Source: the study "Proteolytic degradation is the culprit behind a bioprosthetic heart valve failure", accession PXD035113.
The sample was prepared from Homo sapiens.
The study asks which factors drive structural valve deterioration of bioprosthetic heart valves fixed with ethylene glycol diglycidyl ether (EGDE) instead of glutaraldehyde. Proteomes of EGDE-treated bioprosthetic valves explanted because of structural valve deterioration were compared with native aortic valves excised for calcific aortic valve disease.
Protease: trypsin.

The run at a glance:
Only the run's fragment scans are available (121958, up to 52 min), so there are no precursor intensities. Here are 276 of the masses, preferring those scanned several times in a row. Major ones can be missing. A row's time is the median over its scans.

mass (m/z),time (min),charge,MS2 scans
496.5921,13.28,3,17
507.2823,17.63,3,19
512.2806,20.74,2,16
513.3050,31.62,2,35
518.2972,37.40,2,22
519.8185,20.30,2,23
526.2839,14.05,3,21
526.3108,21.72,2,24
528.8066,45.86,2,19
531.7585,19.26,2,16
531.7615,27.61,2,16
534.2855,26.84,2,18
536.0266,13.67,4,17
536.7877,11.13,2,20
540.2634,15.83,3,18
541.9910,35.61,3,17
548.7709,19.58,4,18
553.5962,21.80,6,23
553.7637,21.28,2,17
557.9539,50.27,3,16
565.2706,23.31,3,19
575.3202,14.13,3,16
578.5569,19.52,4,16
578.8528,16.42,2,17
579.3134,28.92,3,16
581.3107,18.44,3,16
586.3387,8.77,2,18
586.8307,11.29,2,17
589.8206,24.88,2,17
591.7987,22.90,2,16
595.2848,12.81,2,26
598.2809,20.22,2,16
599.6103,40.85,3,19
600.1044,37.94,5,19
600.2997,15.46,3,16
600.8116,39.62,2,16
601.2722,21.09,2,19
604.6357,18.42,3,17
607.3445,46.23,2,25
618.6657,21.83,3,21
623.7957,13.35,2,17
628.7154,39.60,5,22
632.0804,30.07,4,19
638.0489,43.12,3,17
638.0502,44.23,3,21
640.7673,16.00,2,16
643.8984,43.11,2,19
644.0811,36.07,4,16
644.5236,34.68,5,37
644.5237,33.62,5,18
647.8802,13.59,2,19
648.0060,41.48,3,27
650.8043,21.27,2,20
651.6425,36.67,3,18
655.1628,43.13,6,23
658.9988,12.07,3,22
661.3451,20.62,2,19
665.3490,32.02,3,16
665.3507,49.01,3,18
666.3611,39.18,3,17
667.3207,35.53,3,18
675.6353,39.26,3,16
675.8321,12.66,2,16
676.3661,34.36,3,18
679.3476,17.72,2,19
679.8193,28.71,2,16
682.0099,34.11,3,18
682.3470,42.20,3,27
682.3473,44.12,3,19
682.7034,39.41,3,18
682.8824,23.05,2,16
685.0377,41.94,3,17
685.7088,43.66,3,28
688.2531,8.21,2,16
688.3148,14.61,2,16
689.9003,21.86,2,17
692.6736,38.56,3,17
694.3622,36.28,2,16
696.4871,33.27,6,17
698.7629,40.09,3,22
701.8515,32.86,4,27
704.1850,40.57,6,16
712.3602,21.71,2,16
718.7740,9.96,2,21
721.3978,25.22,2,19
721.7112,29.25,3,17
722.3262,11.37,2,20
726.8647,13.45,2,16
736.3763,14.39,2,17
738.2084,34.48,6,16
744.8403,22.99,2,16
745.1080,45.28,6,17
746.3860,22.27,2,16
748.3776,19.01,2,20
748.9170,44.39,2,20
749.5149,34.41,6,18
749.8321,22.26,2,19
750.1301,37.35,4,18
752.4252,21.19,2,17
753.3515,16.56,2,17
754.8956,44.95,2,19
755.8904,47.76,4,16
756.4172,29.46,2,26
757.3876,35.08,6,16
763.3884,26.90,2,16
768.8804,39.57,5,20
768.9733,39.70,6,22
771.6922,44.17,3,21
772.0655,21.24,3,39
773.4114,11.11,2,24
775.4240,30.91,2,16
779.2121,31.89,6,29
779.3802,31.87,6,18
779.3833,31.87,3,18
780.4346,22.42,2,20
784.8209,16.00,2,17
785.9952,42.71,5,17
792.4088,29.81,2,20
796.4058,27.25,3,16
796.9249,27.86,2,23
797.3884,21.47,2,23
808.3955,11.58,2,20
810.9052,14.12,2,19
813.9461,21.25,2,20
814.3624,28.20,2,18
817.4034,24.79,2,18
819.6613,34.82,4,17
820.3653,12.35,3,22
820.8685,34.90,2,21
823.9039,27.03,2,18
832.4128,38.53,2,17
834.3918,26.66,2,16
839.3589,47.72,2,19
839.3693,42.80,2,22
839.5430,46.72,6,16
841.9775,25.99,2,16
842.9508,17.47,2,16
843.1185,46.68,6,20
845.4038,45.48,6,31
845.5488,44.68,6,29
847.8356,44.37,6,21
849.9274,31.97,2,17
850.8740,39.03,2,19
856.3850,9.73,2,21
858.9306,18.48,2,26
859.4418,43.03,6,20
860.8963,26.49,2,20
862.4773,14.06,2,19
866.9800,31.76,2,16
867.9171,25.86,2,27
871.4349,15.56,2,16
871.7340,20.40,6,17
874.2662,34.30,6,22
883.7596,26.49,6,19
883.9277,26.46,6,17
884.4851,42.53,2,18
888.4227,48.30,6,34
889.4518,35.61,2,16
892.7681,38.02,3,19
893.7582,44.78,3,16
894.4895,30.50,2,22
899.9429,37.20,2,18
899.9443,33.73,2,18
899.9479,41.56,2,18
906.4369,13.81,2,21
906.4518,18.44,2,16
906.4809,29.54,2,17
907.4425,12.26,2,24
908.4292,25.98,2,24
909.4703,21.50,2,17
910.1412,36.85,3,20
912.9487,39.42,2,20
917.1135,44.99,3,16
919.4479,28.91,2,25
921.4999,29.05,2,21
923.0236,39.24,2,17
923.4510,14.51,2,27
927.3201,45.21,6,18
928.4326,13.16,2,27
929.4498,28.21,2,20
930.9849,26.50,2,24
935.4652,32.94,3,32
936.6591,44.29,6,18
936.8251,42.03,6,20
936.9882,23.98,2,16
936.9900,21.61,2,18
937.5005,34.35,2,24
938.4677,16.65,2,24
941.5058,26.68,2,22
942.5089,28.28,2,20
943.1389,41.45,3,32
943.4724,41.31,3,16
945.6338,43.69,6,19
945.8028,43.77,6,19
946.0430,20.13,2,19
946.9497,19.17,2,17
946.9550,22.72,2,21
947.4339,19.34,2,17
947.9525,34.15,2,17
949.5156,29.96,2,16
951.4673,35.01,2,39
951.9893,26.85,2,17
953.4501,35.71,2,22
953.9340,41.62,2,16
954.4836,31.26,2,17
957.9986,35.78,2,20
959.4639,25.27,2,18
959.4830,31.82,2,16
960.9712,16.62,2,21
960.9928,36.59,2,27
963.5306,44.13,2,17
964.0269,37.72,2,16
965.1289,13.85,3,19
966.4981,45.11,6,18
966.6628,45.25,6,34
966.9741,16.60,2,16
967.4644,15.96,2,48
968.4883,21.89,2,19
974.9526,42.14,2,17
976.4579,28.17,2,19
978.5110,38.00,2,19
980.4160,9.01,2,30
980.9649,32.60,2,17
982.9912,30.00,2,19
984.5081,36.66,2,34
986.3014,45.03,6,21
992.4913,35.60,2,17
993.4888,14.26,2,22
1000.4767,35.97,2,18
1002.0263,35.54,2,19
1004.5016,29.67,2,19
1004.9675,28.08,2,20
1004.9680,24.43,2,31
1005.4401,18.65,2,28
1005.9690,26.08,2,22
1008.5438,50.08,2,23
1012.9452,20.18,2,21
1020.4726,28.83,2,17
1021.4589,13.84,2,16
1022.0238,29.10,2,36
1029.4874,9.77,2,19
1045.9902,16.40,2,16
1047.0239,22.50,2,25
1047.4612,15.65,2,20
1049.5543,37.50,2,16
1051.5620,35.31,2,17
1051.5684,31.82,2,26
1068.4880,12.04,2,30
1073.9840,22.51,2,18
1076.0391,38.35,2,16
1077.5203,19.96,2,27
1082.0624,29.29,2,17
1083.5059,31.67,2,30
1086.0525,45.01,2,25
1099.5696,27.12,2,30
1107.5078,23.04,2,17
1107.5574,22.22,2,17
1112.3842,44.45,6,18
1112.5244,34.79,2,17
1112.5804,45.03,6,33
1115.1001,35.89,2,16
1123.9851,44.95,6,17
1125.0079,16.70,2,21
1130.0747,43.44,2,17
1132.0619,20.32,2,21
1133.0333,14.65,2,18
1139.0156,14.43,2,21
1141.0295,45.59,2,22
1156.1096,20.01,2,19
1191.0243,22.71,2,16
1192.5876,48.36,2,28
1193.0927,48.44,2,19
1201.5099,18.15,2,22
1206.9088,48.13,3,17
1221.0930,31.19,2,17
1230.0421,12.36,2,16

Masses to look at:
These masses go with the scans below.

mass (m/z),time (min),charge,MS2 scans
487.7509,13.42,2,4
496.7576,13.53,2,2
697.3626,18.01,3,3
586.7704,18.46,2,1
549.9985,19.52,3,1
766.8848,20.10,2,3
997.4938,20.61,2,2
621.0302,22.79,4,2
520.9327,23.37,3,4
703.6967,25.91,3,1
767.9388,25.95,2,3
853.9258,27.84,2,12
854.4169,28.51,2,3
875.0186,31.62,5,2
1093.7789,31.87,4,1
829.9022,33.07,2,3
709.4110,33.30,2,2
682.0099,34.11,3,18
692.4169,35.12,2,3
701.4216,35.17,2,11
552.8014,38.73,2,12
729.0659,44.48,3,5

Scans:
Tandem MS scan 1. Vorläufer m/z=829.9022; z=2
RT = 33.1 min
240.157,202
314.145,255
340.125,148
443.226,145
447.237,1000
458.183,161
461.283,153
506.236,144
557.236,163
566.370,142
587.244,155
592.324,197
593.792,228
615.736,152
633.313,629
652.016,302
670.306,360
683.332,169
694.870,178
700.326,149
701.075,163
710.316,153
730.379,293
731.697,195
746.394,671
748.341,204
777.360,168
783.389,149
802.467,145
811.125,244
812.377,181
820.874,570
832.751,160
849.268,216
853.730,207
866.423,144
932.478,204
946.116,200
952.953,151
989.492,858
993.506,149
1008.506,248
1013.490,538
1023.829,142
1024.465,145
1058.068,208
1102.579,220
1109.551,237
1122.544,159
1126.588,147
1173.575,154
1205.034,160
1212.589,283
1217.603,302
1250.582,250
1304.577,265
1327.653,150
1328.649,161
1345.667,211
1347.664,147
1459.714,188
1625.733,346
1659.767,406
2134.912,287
Candidate: AQNDQLGWLWGQSR
ID confidence: probable
Ions assigned: 447.237 y4 | 989.492 y8 | 746.394 y6 | 633.313 y5 | 670.306 b6 | 1212.589 b10 | 314.145 b3 | 1008.506 b9-H2O | 1102.579 y9 | 1345.667 y11 | 932.478 y7 | 1459.714 y12 | 557.236 b5 | 1328.649 y11-NH3 | 710.316 b7-NH3 | 1327.653 y11-H2O

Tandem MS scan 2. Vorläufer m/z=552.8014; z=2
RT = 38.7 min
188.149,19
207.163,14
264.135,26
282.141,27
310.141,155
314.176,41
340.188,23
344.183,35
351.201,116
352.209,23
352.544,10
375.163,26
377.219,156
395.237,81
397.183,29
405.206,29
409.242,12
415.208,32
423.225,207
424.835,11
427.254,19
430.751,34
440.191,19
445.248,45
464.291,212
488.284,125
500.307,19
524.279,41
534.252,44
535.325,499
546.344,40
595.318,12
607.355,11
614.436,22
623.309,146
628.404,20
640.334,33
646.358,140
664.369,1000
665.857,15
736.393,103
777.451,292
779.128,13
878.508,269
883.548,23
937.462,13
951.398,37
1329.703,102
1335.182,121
Candidate: EPTLEALFGK
ID confidence: secure
Ions assigned: 664.369 y6 | 535.325 y5 | 777.451 y7 | 878.508 y8 | 464.291 y4 | 423.225 b4-H2O | 310.141 b3-H2O | 623.309 b6-H2O | 646.358 y6-H2O | 488.284 y9 2+ | 351.201 y3 | 736.393 b7-H2O | 344.183 TLE internal | 430.751 y8-H2O 2+ | 427.254 LEAL internal

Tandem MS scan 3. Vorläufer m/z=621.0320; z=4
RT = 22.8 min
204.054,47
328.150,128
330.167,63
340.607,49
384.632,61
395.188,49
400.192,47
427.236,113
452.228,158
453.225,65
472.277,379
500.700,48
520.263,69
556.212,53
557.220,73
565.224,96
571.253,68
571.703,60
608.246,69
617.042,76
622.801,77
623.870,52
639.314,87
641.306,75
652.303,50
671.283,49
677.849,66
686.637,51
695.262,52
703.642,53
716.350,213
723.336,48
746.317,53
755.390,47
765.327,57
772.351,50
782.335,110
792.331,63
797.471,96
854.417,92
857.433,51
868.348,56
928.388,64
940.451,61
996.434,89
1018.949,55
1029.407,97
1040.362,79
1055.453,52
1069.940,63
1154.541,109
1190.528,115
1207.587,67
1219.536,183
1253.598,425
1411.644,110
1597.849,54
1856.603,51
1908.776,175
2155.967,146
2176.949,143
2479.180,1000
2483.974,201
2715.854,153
Candidate: no reliable match

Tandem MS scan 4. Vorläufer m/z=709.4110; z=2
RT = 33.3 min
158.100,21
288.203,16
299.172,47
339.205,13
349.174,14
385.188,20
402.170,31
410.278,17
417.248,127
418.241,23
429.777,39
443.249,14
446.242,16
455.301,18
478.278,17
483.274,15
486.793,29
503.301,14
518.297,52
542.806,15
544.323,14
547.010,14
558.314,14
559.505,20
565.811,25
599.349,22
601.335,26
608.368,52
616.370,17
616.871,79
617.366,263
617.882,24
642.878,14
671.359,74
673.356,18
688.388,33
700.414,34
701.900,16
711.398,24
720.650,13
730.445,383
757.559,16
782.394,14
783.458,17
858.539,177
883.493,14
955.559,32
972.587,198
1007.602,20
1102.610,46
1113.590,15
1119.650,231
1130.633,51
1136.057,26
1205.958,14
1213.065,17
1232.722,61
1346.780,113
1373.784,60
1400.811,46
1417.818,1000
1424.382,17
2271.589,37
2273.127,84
Candidate: ANLFNKLVTELR
ID confidence: secure
Ions assigned: 1417.818 precursor | 730.445 y6 | 617.366 y5 | 1119.650 y9 | 972.587 y8 | 858.539 y7 | 417.248 y3 | 1346.780 y11 | 616.871 y10 2+ | 671.359 b6-NH3 | 1232.722 y10 | 518.297 y4 | 608.368 y10-NH3 2+ | 1130.633 b10 | 299.172 b3 | 1102.610 y9-NH3 | 429.777 y7 2+ | 700.414 precursor-H2O 2+ | 688.388 b6 | 955.559 y8-NH3 | 486.793 y8 2+ | 565.811 b10 2+ | 599.349 y5-H2O | 455.301 NKLV internal | 478.278 y8-NH3 2+ | 783.458 b7-H2O | 446.242 b4 | 288.203 y2 | 1113.590 b10-NH3 | 443.249 LVTE internal | 883.493 b8-NH3 | 503.301 LFNK internal

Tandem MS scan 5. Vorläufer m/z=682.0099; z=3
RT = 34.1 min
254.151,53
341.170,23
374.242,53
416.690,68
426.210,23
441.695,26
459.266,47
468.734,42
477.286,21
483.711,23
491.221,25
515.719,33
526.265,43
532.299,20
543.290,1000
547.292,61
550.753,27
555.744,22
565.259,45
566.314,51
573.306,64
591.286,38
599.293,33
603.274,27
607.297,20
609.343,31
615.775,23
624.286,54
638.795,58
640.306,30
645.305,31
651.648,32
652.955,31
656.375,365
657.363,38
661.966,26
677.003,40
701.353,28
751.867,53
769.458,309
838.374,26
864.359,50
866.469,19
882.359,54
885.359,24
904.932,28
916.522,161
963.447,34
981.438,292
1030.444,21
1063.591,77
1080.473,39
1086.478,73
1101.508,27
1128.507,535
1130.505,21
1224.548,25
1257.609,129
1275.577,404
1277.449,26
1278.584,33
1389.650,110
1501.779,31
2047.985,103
Candidate: MDYKGDATVFFILPNQGK
ID confidence: probable
Ions assigned: 543.290 y5 | 1128.507 b10 | 1275.577 b11 | 656.375 y6 | 769.458 y7 | 981.438 b9 | 916.522 y8 | 1063.591 y9 | 882.359 b8 | 374.242 FIL internal | 864.359 b8-H2O | 526.265 y5-NH3 | 491.221 b9 2+ | 555.744 b10-H2O 2+ | 532.299 y9 2+

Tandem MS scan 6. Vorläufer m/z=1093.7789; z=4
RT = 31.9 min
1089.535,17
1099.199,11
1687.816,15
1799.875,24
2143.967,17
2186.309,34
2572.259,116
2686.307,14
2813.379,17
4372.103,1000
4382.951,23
Candidate: TPFVTHPGYDTGN(+0.98)GIQLPGTSGQQPSVGQQMIFEEHGFRR
ID confidence: uncertain
Ions assigned: 4372.103 precursor | 1799.875 b17 | 1089.535 precursor-NH3 4+ | 2686.307 y24

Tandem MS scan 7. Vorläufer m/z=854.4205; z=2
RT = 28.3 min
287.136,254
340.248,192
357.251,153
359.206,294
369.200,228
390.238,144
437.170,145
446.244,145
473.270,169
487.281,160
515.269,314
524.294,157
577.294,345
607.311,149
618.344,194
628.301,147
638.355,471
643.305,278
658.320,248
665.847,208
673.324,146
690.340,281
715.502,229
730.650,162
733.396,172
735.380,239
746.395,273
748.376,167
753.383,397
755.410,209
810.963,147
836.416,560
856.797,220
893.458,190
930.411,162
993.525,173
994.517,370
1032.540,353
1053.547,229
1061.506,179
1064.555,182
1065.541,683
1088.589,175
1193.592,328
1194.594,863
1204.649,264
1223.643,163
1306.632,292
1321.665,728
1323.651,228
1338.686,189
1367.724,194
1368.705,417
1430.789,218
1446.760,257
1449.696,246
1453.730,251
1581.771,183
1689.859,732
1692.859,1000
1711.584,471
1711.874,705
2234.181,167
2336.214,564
Candidate: no confident match

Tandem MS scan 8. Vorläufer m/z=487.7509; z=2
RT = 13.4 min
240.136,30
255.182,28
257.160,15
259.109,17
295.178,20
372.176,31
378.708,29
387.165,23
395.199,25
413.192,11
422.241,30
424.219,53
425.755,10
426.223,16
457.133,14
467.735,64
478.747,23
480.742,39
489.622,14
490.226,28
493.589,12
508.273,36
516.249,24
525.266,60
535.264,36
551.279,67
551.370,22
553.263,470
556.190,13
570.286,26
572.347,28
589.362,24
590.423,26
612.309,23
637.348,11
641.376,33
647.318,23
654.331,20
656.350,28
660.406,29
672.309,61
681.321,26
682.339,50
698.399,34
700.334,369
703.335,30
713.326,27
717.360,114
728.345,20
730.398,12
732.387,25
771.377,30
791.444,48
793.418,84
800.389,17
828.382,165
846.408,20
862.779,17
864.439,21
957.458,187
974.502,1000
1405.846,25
Candidate: none found

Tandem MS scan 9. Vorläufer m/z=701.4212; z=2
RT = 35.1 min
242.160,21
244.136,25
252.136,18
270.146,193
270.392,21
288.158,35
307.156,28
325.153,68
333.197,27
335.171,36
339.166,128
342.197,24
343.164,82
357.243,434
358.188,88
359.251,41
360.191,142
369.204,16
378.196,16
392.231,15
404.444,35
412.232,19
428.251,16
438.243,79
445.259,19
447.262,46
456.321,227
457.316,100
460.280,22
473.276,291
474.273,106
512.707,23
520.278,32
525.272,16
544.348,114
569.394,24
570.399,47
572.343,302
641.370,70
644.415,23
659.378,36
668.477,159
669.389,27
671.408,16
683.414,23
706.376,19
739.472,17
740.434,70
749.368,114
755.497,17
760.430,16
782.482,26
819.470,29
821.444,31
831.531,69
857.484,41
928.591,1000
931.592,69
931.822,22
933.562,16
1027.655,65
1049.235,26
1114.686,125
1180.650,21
Candidate: SSLSVPYVIVPLK
ID confidence: secure
Ions assigned: 928.591 y8 | 357.243 y3 | 572.343 PYVIV internal | 473.276 PYVI internal | 456.321 y4 | 270.146 b3-H2O | 668.477 y6 | 360.191 VPY internal | 1114.686 y10 | 831.531 y7 | 1027.655 y9 | 288.158 b3 | 569.394 y5

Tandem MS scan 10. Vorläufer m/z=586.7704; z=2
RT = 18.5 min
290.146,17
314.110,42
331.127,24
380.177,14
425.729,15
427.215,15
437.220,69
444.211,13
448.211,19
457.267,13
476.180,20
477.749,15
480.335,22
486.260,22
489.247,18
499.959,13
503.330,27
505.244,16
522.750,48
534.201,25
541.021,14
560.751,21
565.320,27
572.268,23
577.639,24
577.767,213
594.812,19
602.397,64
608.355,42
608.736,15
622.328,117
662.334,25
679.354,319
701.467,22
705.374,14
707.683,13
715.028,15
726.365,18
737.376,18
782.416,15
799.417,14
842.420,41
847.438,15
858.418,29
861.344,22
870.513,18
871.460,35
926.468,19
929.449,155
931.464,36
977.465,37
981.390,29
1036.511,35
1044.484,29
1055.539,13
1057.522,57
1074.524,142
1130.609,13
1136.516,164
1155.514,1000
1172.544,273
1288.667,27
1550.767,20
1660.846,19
Candidate: QDSYGGKFDR
ID confidence: secure
Ions assigned: 679.354 y6 | 1172.544 precursor | 577.767 precursor-H2O 2+ | 929.449 y8 | 622.328 y5 | 437.220 y3 | 522.750 y9 2+ | 842.420 y7 | 981.390 b9-NH3 | 1044.484 y9 | 565.320 y4 | 662.334 y6-NH3 | 331.127 b3 | 476.180 b4-H2O | 290.146 y2

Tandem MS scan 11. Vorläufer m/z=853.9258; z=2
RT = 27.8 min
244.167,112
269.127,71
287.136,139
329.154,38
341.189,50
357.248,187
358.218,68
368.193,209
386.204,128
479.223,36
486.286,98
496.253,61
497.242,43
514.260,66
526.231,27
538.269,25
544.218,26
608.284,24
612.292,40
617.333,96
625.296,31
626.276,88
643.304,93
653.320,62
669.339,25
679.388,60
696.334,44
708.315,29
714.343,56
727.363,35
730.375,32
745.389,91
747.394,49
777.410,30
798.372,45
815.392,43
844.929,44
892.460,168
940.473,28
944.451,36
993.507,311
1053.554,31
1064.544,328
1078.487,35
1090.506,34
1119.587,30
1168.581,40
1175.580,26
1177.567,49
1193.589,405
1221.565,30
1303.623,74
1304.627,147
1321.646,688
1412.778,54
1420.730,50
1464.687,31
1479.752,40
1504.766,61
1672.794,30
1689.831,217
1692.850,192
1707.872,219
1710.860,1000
Candidate: ANTVQEATFQMELPK
ID confidence: secure
Ions assigned: 1321.646 y11 | 1193.589 y10 | 1064.544 y9 | 993.507 y8 | 368.193 b4-H2O | 357.248 y3 | 892.460 y7 | 1304.627 y11-NH3 | 287.136 b3 | 386.204 b4 | 244.167 y2 | 486.286 y4 | 617.333 y5 | 643.304 b6 | 745.389 y6 | 626.276 b6-NH3 | 1303.623 y11-H2O | 269.127 b3-H2O | 514.260 b5 | 496.253 b5-H2O | 714.343 b7 | 1420.730 y12 | 798.372 b8-NH3 | 696.334 b7-H2O | 844.929 precursor-H2O 2+ | 815.392 b8 | 497.242 b5-NH3 | 944.451 b9-H2O | 1090.506 b10 | 625.296 b6-H2O | 1221.565 b11 | 1175.580 y10-H2O

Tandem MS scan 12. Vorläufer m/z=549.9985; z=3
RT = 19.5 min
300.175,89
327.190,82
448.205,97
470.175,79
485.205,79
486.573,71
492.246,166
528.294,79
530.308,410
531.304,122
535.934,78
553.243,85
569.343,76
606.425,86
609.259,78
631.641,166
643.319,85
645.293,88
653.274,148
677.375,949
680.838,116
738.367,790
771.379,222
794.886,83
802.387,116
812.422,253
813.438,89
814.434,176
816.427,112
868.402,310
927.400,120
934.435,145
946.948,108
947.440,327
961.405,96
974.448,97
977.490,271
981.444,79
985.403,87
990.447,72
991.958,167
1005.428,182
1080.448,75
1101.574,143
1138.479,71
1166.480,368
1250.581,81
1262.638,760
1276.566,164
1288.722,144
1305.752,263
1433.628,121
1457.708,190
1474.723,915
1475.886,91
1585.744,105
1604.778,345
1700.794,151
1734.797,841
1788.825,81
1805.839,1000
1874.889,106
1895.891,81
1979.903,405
Candidate: ITKPALLVLNHETAK
ID confidence: uncertain
Ions assigned: 1305.752 y12 | 812.422 y7 | 1288.722 y12-NH3 | 569.343 y10 2+
Probable co-eluting peptide: IVSSAMEPDREYHFGQAVR, charge 4, m/z 548.77; its peaks: 530.308 y5 | 677.375 y6 | 814.434 y7 | 977.490 y8 | 1262.638 y10 | 1474.723 y12 | 1734.797 y14 | 1805.839 y15 | 1979.903 y17

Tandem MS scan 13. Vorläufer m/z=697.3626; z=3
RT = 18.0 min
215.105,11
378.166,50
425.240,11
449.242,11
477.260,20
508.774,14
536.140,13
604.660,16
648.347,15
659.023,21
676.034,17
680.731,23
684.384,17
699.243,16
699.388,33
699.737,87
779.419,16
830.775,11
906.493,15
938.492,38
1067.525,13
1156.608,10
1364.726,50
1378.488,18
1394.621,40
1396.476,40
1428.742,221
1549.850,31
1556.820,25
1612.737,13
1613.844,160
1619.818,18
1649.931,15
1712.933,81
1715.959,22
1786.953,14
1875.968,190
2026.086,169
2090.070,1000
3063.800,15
Candidate: DVYVGKPSLDRPIQAM(+15.99)ER
ID confidence: probable
Ions assigned: 2090.070 precursor | 1428.742 y12 | 1875.968 y16 | 1613.844 y14 | 1712.933 y15 | 378.166 b3 | 1364.726 y12-CH4SO | 938.492 y16 2+ | 1549.850 y14-CH4SO | 1556.820 y13 | 659.023 y17 3+ | 676.034 precursor-CH4SO 3+ | 906.493 y16-CH4SO 2+ | 508.774 y8 2+ | 215.105 b2

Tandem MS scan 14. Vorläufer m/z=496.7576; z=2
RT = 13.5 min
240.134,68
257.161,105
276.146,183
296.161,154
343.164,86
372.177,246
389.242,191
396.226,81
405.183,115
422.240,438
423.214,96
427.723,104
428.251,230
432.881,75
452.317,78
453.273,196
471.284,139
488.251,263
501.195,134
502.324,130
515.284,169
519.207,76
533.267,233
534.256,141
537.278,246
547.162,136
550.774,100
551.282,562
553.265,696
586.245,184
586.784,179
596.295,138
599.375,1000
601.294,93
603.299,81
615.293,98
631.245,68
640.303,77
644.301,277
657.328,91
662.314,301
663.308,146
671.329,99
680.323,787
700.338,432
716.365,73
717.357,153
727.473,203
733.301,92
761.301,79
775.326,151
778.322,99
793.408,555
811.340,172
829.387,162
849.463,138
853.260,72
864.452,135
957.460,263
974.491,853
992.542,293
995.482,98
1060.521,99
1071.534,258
Candidate: QALEEFQK
ID confidence: secure
Ions assigned: 680.323 y5 | 553.265 b5-H2O | 551.282 y4 | 793.408 y6 | 422.240 y3 | 700.338 b6-H2O | 662.314 y5-H2O | 372.177 LEE internal | 533.267 y4-H2O | 276.146 y4 2+ | 296.161 b3-NH3 | 534.256 y4-NH3 | 864.452 y7 | 257.161 y2-H2O

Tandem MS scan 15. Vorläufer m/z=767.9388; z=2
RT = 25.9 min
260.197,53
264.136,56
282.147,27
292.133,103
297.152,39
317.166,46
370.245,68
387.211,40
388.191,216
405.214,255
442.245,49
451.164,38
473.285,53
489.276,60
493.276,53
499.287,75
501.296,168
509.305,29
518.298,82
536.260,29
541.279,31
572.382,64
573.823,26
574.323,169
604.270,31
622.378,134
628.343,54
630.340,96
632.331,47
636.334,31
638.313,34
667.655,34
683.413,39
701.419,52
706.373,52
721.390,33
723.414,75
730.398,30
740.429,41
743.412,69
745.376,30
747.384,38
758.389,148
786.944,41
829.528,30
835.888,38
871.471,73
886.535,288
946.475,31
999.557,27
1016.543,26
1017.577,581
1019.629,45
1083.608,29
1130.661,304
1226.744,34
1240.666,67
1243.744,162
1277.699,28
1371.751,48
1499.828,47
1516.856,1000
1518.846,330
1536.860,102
Candidate: QYLIMGKEALQIK
ID confidence: secure
Ions assigned: 1017.577 y9 | 1130.661 y10 | 886.535 y8 | 405.214 b3 | 388.191 b3-NH3 | 1243.744 y11 | 622.378 y11 2+ | 292.133 b2 | 518.298 b4 | 370.245 y3-H2O | 572.382 y5 | 264.136 a2 | 260.197 y2 | 701.419 y6 | 1371.751 b12-NH3 | 317.166 MGK internal | 683.413 y6-H2O | 946.475 b8-NH3 | 999.557 y9-H2O

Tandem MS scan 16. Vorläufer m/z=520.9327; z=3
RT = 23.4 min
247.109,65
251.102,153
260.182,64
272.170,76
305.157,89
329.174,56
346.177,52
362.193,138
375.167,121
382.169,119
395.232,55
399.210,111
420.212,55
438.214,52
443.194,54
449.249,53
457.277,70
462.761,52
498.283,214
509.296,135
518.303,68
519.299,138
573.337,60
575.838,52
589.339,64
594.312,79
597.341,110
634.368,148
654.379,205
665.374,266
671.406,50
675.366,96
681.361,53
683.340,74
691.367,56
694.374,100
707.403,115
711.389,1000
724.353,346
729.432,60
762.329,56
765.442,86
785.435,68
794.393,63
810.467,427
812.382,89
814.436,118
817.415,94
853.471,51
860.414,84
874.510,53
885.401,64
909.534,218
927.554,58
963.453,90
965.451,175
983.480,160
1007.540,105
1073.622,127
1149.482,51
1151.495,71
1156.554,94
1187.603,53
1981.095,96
Candidate: LEMN(+0.98)YVVGGVVSHR
ID confidence: probable
Ions assigned: 711.389 y7 | 810.467 y8 | 724.353 y13 2+ | 909.534 y9 | 498.283 y4 | 654.379 y6 | 399.210 y3 | 597.341 y5 | 694.374 y7-NH3 | 594.312 y11 2+ | 1187.603 y11 | 346.177 a3

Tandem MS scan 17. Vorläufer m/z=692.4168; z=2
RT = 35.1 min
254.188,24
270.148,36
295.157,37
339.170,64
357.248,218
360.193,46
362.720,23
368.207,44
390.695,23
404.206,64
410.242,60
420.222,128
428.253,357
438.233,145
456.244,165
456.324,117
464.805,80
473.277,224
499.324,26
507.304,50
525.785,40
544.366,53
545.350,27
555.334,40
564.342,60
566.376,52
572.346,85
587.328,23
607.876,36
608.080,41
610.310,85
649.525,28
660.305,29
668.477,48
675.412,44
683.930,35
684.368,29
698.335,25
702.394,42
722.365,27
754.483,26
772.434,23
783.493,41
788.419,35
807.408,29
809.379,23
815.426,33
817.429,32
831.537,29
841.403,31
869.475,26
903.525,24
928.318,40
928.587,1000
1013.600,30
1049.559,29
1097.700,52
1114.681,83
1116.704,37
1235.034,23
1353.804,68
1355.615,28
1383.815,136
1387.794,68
Candidate: S(-18.01)SLSVPYVIVPLK
ID confidence: uncertain
Could also be: SS(-18.01)LSVPYVIVPLK (uncertain)
The fragments leave the site open.
Ions assigned (top candidate): 928.587 y8 | 428.253 a5 | 473.277 PYVI internal | 357.248 y3 | 456.244 b5 | 438.233 b5-H2O | 456.324 y4 | 572.346 PYVIV internal | 1114.681 y10 | 464.805 y8 2+ | 339.170 b4-H2O | 668.477 y6 | 360.193 VPY internal | 270.148 b3 | 815.426 b8 | 831.537 y7

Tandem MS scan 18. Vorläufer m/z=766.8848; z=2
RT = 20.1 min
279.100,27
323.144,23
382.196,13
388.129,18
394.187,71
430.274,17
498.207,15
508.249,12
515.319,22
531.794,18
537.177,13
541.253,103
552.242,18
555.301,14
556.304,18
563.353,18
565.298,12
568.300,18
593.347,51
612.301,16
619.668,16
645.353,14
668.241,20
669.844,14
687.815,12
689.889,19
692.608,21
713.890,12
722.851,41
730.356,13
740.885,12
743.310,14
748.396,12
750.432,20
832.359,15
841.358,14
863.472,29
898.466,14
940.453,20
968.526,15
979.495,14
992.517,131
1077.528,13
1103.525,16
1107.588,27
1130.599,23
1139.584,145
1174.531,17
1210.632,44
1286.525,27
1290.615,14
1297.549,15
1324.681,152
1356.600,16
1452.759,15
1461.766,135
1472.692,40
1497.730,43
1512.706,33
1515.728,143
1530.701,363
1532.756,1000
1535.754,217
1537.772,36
Candidate: AHNAFGGEGVYAIAR
ID confidence: secure
Ions assigned: 1532.756 precursor | 1324.681 y13 | 1139.584 y11 | 992.517 y10 | 541.253 b5 | 394.187 b4 | 593.347 y5 | 1210.632 y12 | 722.851 y14-NH3 2+ | 323.144 b3 | 552.242 b11 2+ | 1174.531 b12 | 430.274 y4 | 841.358 b9

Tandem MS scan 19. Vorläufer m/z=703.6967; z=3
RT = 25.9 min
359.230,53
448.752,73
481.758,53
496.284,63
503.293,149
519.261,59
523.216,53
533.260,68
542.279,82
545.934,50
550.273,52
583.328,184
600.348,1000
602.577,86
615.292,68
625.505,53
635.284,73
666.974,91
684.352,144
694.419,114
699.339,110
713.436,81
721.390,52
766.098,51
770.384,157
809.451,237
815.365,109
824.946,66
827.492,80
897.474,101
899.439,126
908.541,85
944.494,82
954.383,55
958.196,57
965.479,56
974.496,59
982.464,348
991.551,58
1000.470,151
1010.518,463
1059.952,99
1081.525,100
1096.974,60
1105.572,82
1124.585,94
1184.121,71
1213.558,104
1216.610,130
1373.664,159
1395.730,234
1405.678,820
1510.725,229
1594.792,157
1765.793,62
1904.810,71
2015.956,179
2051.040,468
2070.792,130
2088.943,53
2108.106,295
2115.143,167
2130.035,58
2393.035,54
Candidate: HQLYIDETVNS(-18.01)NIPTNLR
ID confidence: uncertain
Ions assigned: 600.348 y5 | 1010.518 y9 | 982.464 b8-H2O | 809.451 y7-H2O | 583.328 y5-NH3 | 770.384 b6 | 1000.470 b8 | 503.293 y4 | 899.439 b7 | 1081.525 b9-H2O | 542.279 b4 | 713.436 y6 | 448.752 y8 2+ | 550.273 b9 2+

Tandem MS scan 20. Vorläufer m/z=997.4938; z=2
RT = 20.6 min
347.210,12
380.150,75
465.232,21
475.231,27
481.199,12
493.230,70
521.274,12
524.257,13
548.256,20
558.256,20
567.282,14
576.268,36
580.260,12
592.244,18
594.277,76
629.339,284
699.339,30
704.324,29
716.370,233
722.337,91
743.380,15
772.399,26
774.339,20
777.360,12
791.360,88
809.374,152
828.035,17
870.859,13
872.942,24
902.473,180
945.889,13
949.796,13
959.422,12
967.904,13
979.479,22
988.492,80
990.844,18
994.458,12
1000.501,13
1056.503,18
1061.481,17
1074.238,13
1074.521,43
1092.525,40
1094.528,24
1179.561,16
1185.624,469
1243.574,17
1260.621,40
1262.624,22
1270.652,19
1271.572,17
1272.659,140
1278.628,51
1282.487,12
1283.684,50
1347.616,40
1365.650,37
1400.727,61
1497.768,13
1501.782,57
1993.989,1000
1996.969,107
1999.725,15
Candidate: SYELTQSPSVSVSPGQTAR
ID confidence: favoured
Ions assigned: 1993.989 precursor | 1185.624 y12 | 629.339 y6 | 716.370 y7 | 902.473 y9 | 809.374 b7 | 1272.659 y13 | 722.337 b6 | 791.360 b7-H2O | 988.492 precursor-H2O 2+ | 594.277 b5 | 380.150 b3 | 493.230 b4 | 1400.727 y14 | 1501.782 y15 | 1278.628 b12 | 1074.521 b10-H2O | 1260.621 b12-H2O | 1092.525 b10 | 1365.650 b13 | 576.268 b5-H2O | 699.339 y7-NH3 | 704.324 b6-H2O | 1179.561 b11 | 347.210 y3

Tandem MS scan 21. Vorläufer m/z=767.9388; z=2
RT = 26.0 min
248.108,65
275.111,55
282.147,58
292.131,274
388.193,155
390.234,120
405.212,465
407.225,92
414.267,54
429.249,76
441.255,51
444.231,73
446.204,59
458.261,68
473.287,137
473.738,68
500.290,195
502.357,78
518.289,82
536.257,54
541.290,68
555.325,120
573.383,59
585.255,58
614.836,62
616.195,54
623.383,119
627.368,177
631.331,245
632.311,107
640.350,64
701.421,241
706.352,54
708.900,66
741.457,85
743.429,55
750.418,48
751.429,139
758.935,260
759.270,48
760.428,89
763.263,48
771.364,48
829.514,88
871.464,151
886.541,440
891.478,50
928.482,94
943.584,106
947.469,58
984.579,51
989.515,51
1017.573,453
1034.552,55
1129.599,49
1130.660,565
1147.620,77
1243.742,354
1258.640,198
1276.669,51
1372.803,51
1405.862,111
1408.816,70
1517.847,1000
The same precursor as scan 15 and at about the same time. Shared peaks include scan 15's b2, b3, b4, y6, y8, y9, y10 and y11.
Candidate: QYLIMGKEALQIK
ID confidence: secure
Ions assigned: 1130.660 y10 | 405.212 b3 | 1017.573 y9 | 886.541 y8 | 1243.742 y11 | 292.131 b2 | 758.935 precursor-H2O 2+ | 631.331 b5-H2O | 701.421 y6 | 1258.640 b11-NH3 | 500.290 b4-H2O | 388.193 b3-NH3 | 632.311 b5-NH3 | 829.514 y7 | 518.289 b4 | 1147.620 b10 | 473.738 b8-NH3 2+ | 446.204 MGKE internal | 1034.552 b9 | 706.352 b6 | 1129.599 b10-H2O

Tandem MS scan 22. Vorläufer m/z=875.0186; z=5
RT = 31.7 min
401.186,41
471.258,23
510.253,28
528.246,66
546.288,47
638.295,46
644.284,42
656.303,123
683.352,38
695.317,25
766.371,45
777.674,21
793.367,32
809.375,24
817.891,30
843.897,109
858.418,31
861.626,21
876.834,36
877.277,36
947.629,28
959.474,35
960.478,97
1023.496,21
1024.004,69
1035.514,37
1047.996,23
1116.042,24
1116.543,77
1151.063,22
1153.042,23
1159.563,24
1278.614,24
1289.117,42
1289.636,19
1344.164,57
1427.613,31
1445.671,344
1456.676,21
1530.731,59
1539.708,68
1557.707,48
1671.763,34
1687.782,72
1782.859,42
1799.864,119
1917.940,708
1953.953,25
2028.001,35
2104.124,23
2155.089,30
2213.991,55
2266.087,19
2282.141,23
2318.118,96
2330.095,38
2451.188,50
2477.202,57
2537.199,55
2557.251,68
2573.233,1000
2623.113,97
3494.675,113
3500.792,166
Candidate: TPFVTHPGYDTGNGIQLPGTSGQQPSVGQQMIFEEHGFRR
ID confidence: uncertain
Ions assigned: 2573.233 y23 | 1917.940 y16 | 2318.118 y20 | 1539.708 b15-H2O | 1557.707 b15 | 546.288 b5 | 683.352 b6 | 959.474 y16 2+ | 2028.001 y17-H2O | 858.418 y23 3+ | 1427.613 b14-NH3 | 817.891 y13 2+ | 1116.042 y19 2+ | 1278.614 y23-NH3 2+ | 1159.563 y20 2+ | 809.375 y13-NH3 2+ | 1151.063 y20-NH3 2+ | 1023.496 y17 2+

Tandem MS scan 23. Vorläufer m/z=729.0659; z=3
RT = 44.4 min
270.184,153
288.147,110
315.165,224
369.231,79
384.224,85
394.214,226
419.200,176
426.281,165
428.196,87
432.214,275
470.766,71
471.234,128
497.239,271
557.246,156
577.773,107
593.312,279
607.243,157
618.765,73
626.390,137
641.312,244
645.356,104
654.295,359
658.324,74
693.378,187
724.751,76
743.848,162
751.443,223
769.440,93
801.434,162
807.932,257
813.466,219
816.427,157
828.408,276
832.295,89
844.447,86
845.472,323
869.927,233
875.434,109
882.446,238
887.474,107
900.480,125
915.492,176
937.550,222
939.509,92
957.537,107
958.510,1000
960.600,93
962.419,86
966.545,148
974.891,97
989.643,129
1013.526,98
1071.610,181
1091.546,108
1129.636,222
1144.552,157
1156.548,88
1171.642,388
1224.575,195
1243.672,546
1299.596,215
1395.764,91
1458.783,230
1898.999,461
Candidate: VGLSGMAIADVTLLSGFH(+57.02)ALR
ID confidence: outside chance
Ions assigned: 958.510 y18 2+ | 1898.999 y18-NH3 | 1171.642 y10 | 315.165 GLSG internal | 693.378 y12 2+ | 270.184 b3 | 957.537 y8 | 939.509 y8-H2O | 844.447 y7

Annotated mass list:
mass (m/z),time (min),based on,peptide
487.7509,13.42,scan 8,unassigned
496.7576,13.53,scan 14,QALEEFQK
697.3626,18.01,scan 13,DVYVGKPSLDRPIQAM(+15.99)ER
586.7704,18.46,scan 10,QDSYGGKFDR
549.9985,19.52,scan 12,ITKPALLVLNHETAK (uncertain)
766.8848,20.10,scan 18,AHNAFGGEGVYAIAR
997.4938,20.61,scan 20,SYELTQSPSVSVSPGQTAR (uncertain)
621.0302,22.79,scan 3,unassigned
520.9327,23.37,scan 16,LEMN(+0.98)YVVGGVVSHR
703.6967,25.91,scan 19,HQLYIDETVNS(-18.01)NIPTNLR (uncertain)
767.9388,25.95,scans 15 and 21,QYLIMGKEALQIK
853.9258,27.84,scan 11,ANTVQEATFQMELPK
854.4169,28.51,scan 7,unassigned
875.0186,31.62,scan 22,TPFVTHPGYDTGNGIQLPGTSGQQPSVGQQMIFEEHGFRR (uncertain)
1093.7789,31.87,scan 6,TPFVTHPGYDTGN(+0.98)GIQLPGTSGQQPSVGQQMIFEEHGFRR (uncertain)
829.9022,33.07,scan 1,AQNDQLGWLWGQSR
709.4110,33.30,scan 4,ANLFNKLVTELR
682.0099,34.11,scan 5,MDYKGDATVFFILPNQGK
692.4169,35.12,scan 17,S(-18.01)SLSVPYVIVPLK (site uncertain)
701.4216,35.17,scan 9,SSLSVPYVIVPLK
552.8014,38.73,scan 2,EPTLEALFGK
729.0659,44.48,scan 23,VGLSGMAIADVTLLSGFH(+57.02)ALR (only a guess)